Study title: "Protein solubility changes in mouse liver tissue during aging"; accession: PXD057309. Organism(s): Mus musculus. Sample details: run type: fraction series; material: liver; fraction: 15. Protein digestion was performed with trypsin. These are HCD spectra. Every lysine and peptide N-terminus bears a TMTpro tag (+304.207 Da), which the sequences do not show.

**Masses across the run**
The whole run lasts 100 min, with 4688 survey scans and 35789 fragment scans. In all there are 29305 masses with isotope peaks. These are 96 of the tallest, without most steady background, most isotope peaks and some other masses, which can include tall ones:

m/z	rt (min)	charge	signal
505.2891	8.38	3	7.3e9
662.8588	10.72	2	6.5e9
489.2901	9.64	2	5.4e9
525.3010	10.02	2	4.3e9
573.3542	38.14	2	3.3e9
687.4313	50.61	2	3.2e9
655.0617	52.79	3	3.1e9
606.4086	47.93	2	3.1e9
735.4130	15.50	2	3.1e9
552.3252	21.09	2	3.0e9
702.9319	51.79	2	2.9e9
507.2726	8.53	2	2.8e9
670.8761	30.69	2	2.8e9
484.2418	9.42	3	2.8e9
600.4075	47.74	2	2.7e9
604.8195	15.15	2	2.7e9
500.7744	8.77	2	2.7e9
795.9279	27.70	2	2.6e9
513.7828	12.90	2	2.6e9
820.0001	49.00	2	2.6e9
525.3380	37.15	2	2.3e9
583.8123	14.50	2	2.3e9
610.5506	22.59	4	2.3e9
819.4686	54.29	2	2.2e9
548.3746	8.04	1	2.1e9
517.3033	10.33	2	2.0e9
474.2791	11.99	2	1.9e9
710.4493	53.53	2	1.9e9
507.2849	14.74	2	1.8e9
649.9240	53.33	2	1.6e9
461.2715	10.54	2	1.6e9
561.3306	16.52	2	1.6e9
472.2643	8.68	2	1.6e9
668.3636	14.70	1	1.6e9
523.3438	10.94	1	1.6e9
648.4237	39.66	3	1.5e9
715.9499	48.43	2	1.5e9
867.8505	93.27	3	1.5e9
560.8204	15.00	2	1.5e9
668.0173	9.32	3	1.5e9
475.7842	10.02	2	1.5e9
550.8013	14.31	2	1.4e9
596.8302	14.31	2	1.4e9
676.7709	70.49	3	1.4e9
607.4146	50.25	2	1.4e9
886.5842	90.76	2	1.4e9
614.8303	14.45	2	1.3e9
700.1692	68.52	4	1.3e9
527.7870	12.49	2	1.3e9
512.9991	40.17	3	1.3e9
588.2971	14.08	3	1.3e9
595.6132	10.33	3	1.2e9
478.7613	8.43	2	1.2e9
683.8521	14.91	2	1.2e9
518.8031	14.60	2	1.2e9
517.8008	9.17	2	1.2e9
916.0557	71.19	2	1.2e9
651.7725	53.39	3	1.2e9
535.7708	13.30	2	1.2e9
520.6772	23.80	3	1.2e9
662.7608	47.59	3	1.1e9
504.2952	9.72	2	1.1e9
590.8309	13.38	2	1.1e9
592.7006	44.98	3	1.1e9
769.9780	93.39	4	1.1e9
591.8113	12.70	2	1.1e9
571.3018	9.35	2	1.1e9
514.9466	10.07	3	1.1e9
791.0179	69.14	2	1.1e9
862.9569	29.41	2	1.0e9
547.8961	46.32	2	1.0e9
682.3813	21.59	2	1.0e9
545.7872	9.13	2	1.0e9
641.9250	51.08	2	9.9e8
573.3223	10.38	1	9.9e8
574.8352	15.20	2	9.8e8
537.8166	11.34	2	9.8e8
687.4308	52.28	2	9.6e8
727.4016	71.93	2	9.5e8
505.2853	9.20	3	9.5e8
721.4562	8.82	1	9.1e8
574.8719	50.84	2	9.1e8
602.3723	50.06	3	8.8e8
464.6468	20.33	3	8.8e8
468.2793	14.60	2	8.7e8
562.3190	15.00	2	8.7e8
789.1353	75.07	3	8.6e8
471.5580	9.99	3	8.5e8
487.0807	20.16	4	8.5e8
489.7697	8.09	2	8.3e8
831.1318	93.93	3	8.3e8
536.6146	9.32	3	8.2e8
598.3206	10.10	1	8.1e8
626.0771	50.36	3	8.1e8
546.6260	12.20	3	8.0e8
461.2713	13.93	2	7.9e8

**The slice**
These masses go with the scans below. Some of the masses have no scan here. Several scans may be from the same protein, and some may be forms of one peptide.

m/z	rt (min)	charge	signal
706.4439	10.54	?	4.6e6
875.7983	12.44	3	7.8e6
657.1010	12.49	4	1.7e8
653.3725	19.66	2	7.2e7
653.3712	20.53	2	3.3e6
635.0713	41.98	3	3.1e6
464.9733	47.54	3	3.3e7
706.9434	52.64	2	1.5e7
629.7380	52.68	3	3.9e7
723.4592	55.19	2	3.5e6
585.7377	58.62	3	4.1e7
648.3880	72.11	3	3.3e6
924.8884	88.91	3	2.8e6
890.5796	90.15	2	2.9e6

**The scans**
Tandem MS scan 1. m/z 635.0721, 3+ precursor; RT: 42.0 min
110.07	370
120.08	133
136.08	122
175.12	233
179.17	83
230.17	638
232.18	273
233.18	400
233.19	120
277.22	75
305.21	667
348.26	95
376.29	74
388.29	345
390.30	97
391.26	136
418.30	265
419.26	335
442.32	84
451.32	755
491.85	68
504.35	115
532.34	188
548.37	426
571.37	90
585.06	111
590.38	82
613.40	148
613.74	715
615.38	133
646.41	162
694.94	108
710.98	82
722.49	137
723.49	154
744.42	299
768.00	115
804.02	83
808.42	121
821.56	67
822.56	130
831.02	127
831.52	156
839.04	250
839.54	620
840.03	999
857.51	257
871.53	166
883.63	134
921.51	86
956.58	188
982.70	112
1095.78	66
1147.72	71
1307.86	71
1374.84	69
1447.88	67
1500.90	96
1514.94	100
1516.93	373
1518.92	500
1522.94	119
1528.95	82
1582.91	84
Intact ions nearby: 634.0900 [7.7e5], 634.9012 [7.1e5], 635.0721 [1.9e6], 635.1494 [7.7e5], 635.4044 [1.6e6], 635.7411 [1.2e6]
Ranked matches:
* NLM(ox)EIVKK - secure
Identified fragments: 305.21 (whole tag); 391.26 (a1); 419.26 (b1); 442.32 (y2++); 451.32 (y1); 491.85 (y3++); 504.35 (a2); 532.34 (b2); 613.74 (precursor-CH4SO+++); 615.38 (b3-CH4SO); 744.42 (b4-CH4SO); 808.42 (b4); 857.51 (b5-CH4SO); 883.63 (y2); 921.51 (b5); 956.58 (b6-CH4SO); 982.70 (y3); 1095.78 (y4); 1307.86 (y6-CH4SO)

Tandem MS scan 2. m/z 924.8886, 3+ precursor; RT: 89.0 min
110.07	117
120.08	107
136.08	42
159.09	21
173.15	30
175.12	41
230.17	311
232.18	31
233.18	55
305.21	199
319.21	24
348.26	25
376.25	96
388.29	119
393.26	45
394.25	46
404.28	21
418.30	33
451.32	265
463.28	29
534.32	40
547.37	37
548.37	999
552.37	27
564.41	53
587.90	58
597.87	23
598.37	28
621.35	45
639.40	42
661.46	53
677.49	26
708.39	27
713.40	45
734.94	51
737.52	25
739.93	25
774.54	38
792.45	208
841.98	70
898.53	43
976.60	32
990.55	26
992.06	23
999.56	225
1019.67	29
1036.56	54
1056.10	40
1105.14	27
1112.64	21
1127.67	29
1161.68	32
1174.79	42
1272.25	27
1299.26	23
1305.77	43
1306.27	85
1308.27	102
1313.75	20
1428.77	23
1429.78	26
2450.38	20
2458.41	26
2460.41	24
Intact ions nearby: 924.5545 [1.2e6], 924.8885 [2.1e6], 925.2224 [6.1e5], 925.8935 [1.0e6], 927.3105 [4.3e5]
Ranked matches:
* KNFEWVADRVELLLK - probable
Identified fragments: 120.08 (imm F); 159.09 (imm W); 305.21 (whole tag); 451.32 (y1); 564.41 (y2); 587.90 (y7++); 677.49 (y3); 737.52 (b1); 992.06 (b11++); 1105.14 (b13++); 1127.67 (b4); 1161.68 (b14++); 1174.79 (y7); 1313.75 (b5)

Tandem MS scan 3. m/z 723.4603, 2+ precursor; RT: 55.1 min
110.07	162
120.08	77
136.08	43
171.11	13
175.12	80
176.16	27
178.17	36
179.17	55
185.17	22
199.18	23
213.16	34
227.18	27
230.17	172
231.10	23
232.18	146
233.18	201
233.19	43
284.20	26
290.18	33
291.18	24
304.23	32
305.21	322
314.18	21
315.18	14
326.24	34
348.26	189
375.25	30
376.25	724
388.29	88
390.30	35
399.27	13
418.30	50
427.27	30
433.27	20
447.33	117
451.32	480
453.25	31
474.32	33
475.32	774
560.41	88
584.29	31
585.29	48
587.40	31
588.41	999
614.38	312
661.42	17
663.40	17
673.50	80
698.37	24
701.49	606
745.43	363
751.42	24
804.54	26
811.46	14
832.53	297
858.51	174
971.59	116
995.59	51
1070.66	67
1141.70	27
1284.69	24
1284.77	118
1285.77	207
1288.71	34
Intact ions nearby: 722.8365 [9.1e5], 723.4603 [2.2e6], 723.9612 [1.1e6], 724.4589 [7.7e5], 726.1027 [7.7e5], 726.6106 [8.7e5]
Ranked matches:
* AVLIMYK - secure
Identified fragments: 136.08 (imm Y); 185.17 (internal VL-CO); 199.18 (internal LI-CO); 213.16 (internal VL); 227.18 (internal LI); 305.21 (whole tag); 326.24 (internal VLI); 348.26 (a1); 376.25 (b1); 447.33 (a2); 451.32 (y1); 475.32 (b2); 560.41 (a3); 588.41 (b3); 614.38 (y2); 673.50 (a4); 701.49 (b4); 745.43 (y3); 804.54 (a5); 832.53 (b5); 858.51 (y4); 971.59 (y5); 995.59 (b6); 1070.66 (y6)

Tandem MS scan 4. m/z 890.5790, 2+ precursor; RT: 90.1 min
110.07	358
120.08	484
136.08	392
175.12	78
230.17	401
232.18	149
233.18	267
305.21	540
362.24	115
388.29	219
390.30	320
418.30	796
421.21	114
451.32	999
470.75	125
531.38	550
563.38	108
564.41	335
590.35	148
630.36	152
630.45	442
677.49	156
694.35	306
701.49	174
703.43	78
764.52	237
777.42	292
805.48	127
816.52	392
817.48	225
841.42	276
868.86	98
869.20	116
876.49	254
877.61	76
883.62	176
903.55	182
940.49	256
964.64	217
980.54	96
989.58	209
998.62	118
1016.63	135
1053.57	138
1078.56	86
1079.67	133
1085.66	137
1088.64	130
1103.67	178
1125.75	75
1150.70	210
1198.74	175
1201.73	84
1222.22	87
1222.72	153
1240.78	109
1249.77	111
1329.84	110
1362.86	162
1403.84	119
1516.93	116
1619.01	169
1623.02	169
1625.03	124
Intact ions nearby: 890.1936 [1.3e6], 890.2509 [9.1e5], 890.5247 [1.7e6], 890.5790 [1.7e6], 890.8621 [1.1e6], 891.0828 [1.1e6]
Ranked matches:
* ILVADSLSLLK - secure
Identified fragments: 305.21 (whole tag); 390.30 (a1); 418.30 (b1); 451.32 (y1); 531.38 (b2); 564.41 (y2); 630.45 (b3); 677.49 (y3); 701.49 (b4); 764.52 (y4); 816.52 (b5); 877.61 (y5); 903.55 (b6); 964.64 (y6); 998.62 (b7-H2O); 1016.63 (b7); 1079.67 (y7); 1085.66 (b8-H2O); 1103.67 (b8); 1150.70 (y8); 1198.74 (b9-H2O); 1249.77 (y9); 1329.84 (b10); 1362.86 (y10)
Probably co-isolated: GM(ox)GGAFVLVLYDEIKK (3+), giving 694.35 (b5); 841.42 (b6); 883.62 (y2); 940.49 (b7); 1053.57 (b8); 1125.75 (y4); 1240.78 (y5); 1403.84 (y6); 1516.93 (y7)

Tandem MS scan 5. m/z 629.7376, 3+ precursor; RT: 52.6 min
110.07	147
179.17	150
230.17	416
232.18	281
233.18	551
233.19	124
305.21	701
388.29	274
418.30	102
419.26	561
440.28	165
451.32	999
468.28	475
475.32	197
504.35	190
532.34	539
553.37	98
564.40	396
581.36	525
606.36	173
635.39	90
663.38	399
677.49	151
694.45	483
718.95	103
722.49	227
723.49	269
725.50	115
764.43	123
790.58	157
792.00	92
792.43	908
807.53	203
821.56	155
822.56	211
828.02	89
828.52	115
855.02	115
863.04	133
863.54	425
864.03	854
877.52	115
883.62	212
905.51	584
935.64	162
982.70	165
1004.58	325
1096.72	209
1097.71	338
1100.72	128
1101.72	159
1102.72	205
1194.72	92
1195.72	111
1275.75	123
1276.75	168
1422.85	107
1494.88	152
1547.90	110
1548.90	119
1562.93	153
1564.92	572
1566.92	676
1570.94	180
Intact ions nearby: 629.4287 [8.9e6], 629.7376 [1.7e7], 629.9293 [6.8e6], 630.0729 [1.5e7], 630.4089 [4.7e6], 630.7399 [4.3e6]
Relative to scan 1, the neutral mass is about 16.00 Da lighter. The peaks in common include that scan's b1, b2, y1, y2 and y3. Shifted by that mass: that scan's b4 to 792.43, b5 to 905.51.
Ranked matches:
* NLMEIVKK - secure
Identified fragments: 305.21 (whole tag); 419.26 (b1); 451.32 (y1); 504.35 (a2); 532.34 (b2); 635.39 (a3); 663.38 (b3); 718.95 (b7++); 764.43 (a4); 792.43 (b4); 877.52 (a5); 883.62 (y2); 905.51 (b5); 982.70 (y3); 1004.58 (b6)

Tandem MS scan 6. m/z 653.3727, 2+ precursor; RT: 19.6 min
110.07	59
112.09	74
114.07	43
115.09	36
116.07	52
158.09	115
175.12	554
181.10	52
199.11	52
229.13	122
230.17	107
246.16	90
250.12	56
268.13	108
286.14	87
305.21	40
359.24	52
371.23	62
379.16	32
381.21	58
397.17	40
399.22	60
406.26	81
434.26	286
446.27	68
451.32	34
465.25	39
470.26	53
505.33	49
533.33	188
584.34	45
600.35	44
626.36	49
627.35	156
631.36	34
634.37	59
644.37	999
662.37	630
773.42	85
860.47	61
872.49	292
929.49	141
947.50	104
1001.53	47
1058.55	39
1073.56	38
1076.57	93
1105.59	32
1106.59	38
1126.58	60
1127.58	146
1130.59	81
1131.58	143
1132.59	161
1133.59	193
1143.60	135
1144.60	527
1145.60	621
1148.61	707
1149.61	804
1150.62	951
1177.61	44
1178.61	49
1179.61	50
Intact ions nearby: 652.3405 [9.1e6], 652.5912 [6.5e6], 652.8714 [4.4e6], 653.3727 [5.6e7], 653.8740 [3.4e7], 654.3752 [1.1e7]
Ranked matches:
* EVEPTSIAR - secure
Identified fragments: 112.09 (imm R-NH3); 158.09 (y1-NH3); 175.12 (y1); 181.10 (internal PT-H2O); 199.11 (internal PT); 229.13 (y2-NH3); 246.16 (y2); 268.13 (internal PTS-H2O); 286.14 (internal PTS); 305.21 (whole tag); 359.24 (y3); 399.22 (internal PTSI); 406.26 (a1); 434.26 (b1); 446.27 (y4); 470.26 (internal PTSIA); 505.33 (a2); 533.33 (b2); 626.36 (y6-H2O); 627.35 (y6-NH3); 634.37 (a3); 644.37 (y6); 662.37 (b3); 773.42 (y7); 860.47 (b5); 872.49 (y8); 929.49 (b6-H2O); 947.50 (b6)

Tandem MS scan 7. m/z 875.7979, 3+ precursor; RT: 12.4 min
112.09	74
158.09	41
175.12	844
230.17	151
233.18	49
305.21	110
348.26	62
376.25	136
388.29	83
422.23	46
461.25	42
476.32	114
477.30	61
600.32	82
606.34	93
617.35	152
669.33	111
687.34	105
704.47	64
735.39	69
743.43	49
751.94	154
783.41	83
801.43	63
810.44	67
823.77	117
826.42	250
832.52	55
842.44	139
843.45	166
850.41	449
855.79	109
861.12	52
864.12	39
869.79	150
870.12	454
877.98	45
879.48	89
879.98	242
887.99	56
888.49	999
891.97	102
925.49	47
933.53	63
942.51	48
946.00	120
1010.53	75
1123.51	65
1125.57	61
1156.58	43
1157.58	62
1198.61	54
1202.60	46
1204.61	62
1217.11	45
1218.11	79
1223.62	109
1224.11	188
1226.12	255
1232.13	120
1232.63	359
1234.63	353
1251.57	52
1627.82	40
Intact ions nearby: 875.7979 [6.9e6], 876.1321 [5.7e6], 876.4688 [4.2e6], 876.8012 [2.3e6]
Ranked matches:
* ATEEDGSEQKVPEATNRR - secure
Identified fragments: 112.09 (imm R-NH3); 158.09 (y1-NH3); 175.12 (y1); 305.21 (whole tag); 348.26 (a1); 376.25 (b1); 422.23 (y7++); 477.30 (b2); 600.32 (y5-NH3); 606.34 (b3); 617.35 (y5); 669.33 (internal PEATNR); 735.39 (b4); 743.43 (y10-NH3++); 751.94 (y10++); 826.42 (y7-NH3); 842.44 (b10++); 843.45 (y7); 850.41 (b5); 869.79 (precursor-H2O+++); 870.12 (precursor-NH3+++); 879.48 (y13-H2O++); 879.98 (y13-NH3++); 888.49 (y13++); 891.97 (b11++); 925.49 (y8-NH3); 942.51 (y8); 946.00 (y14++); 1010.53 (y15++); 1123.51 (b8); 1125.57 (y17++); 1251.57 (b9)

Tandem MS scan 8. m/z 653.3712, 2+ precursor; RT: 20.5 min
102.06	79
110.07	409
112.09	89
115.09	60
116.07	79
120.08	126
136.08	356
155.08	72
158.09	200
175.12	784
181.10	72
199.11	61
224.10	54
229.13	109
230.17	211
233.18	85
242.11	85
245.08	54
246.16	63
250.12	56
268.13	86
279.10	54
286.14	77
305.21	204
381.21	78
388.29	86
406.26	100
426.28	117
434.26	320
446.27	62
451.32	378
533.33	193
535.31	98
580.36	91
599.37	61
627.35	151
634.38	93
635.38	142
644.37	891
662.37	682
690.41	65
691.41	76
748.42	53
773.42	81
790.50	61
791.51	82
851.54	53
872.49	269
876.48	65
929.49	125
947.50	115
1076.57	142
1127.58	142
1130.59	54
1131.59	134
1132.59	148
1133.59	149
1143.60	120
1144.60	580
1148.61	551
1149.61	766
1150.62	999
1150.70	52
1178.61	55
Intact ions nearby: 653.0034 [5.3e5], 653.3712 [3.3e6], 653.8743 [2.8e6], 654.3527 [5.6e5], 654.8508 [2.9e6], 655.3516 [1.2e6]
The same precursor as scan 6. The peaks in common include that scan's b3, b6, y1, y2, y4, y6, y7 and y8.
Ranked matches:
* EVEPTSIAR - secure
Identified fragments: 102.06 (imm E); 112.09 (imm R-NH3); 158.09 (y1-NH3); 175.12 (y1); 229.13 (y2-NH3); 246.16 (y2); 268.13 (internal PTS-H2O); 286.14 (internal PTS); 305.21 (whole tag); 406.26 (a1); 434.26 (b1); 446.27 (y4); 533.33 (b2); 627.35 (y6-NH3); 634.38 (a3); 644.37 (y6); 662.37 (b3); 773.42 (y7); 872.49 (y8); 929.49 (b6-H2O); 947.50 (b6)

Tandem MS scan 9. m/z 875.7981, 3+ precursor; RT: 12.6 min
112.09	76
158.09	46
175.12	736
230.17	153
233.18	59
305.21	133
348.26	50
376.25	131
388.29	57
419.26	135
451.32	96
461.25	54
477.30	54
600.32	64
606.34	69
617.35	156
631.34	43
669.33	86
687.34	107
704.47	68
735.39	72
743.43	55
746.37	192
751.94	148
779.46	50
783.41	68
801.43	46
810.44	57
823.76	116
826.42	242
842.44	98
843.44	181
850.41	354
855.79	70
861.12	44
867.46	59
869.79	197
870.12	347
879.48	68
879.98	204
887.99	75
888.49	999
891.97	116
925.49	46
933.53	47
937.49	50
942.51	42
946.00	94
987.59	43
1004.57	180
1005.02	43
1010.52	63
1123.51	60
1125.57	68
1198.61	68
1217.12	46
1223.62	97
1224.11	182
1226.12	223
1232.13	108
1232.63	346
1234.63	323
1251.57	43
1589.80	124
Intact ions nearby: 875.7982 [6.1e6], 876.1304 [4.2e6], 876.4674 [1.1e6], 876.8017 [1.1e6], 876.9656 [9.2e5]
The same precursor as scan 7 and at about the same time. Recurring here: scan 7's y5, y7, y8, y10++, y13++, y14++, y15++ and y17++.
Ranked matches:
* ATEEDGSEQKVPEATNRR - secure
Identified fragments: 112.09 (imm R-NH3); 158.09 (y1-NH3); 175.12 (y1); 305.21 (whole tag); 348.26 (a1); 376.25 (b1); 477.30 (b2); 600.32 (y5-NH3); 606.34 (b3); 617.35 (y5); 669.33 (internal PEATNR); 735.39 (b4); 743.43 (y10-NH3++); 751.94 (y10++); 826.42 (y7-NH3); 842.44 (b10++); 843.44 (y7); 850.41 (b5); 869.79 (precursor-H2O+++); 870.12 (precursor-NH3+++); 879.48 (y13-H2O++); 879.98 (y13-NH3++); 888.49 (y13++); 891.97 (b11++); 925.49 (y8-NH3); 937.49 (y14-NH3++); 942.51 (y8); 946.00 (y14++); 1005.02 (b13++); 1010.52 (y15++); 1123.51 (b8); 1125.57 (y17++); 1251.57 (b9)

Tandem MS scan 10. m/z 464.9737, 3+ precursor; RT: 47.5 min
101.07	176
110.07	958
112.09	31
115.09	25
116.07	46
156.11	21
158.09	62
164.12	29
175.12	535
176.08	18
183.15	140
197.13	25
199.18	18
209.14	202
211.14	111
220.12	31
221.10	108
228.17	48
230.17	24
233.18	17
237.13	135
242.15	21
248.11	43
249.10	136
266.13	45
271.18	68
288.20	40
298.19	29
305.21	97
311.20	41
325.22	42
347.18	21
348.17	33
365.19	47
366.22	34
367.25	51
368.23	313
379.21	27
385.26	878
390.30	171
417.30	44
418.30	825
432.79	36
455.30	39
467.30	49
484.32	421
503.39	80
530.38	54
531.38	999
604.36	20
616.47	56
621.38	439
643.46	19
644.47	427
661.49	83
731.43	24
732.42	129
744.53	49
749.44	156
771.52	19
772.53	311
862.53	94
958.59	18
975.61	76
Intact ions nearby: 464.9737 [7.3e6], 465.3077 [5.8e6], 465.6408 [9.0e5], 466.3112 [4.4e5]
Ranked matches:
* LLLQHVPLR - secure
Identified fragments: 101.07 (imm Q); 110.07 (imm H); 112.09 (imm R-NH3); 158.09 (y1-NH3); 175.12 (y1); 183.15 (internal PL-CO); 197.13 (internal VP); 209.14 (internal HV-CO); 211.14 (internal PL); 237.13 (internal HV); 242.15 (internal LQ); 266.13 (internal QH); 271.18 (y2-NH3); 288.20 (y2); 305.21 (whole tag); 311.20 (y5++); 365.19 (internal QHV); 367.25 (y3-H2O); 368.23 (y3-NH3); 379.21 (internal LQH); 385.26 (y3); 390.30 (a1); 418.30 (b1); 455.30 (b5++); 467.30 (y4-NH3); 484.32 (y4); 503.39 (a2); 531.38 (b2); 604.36 (y5-NH3); 616.47 (a3); 621.38 (y5); 644.47 (b3); 732.42 (y6-NH3); 744.53 (a4); 749.44 (y6); 772.53 (b4); 862.53 (y7); 958.59 (y8-NH3); 975.61 (y8)

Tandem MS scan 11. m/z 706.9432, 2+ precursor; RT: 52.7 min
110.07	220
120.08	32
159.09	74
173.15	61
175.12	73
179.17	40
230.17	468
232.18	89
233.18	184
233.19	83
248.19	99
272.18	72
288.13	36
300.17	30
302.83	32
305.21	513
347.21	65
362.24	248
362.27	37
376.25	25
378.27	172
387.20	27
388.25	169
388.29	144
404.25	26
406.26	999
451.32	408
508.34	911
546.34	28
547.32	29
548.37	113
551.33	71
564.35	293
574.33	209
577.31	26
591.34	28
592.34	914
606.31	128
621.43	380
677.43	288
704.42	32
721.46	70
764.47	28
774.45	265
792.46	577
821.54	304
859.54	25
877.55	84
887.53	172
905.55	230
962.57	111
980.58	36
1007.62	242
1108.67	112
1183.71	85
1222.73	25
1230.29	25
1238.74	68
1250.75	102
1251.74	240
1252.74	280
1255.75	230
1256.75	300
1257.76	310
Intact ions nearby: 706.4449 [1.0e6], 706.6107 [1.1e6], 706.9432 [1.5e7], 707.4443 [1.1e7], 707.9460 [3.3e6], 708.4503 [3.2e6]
Ranked matches:
* TWISLGK - probable
Identified fragments: 159.09 (imm W); 272.18 (internal WI-CO); 300.17 (internal WI); 305.21 (whole tag); 378.27 (a1); 387.20 (internal WIS); 406.26 (b1); 451.32 (y1); 508.34 (y2); 564.35 (a2); 574.33 (b2-H2O); 592.34 (b2); 621.43 (y3); 677.43 (a3); 764.47 (a4); 774.45 (b4-H2O); 792.46 (b4); 821.54 (y5); 877.55 (a5); 887.53 (b5-H2O); 905.55 (b5); 962.57 (b6); 1007.62 (y6)

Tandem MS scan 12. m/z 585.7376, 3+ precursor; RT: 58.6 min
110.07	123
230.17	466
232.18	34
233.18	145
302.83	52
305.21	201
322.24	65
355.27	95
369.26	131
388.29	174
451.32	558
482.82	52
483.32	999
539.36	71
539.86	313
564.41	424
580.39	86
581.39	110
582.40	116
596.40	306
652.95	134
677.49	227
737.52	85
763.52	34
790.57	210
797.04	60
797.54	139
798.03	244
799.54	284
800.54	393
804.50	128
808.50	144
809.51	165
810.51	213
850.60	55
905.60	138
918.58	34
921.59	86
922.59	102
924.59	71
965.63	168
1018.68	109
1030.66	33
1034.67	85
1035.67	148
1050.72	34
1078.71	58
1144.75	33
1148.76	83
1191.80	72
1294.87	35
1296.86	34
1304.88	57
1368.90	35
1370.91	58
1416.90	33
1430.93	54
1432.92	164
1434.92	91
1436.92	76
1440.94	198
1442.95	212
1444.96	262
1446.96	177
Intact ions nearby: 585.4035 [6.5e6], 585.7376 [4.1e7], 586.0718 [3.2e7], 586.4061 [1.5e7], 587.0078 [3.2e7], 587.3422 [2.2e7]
Ranked matches:
* KIDILLK - secure
Identified fragments: 305.21 (whole tag); 369.26 (b1++); 451.32 (y1); 483.32 (b3++); 539.86 (b4++); 564.41 (y2); 596.40 (b5++); 652.95 (b6++); 677.49 (y3); 737.52 (b1); 790.57 (y4); 850.60 (b2); 905.60 (y5); 965.63 (b3); 1018.68 (y6); 1050.72 (a4); 1078.71 (b4); 1191.80 (b5); 1304.88 (b6)

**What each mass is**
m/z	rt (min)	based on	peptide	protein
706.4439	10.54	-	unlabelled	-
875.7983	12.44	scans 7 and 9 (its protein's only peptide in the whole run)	ATEEDGSEQKVPEATNRR	Serpinc1 (rests on one peptide)
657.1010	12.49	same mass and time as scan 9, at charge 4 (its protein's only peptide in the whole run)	ATEEDGSEQKVPEATNRR	Serpinc1 (rests on one peptide)
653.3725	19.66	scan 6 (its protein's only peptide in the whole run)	EVEPTSIAR	Ambp (rests on one peptide)
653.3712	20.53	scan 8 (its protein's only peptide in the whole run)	EVEPTSIAR	Ambp (rests on one peptide)
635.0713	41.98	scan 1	NLM(ox)EIVKK	Ap3d1
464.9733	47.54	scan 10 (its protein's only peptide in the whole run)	LLLQHVPLR	Tex10 (rests on one peptide)
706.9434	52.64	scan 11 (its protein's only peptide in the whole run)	TWISLGK	Cog2 (rests on one peptide)
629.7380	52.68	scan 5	NLMEIVKK	Ap3d1
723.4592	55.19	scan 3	AVLIMYK	Ap3d1
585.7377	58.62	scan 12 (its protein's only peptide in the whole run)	KIDILLK	Atg12 (rests on one peptide)
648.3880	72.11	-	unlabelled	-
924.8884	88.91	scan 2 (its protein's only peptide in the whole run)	KNFEWVADRVELLLK	Paics (rests on one peptide)
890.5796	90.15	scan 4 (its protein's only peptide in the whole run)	ILVADSLSLLK	Vps41 (rests on one peptide)

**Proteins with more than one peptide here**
- Scans 1, 3 and 5: 2 peptides of AP-3 complex subunit delta-1 (Ap3d1, O54774). These scans cover residues 166-172 and 372-379 of its 1199 residues.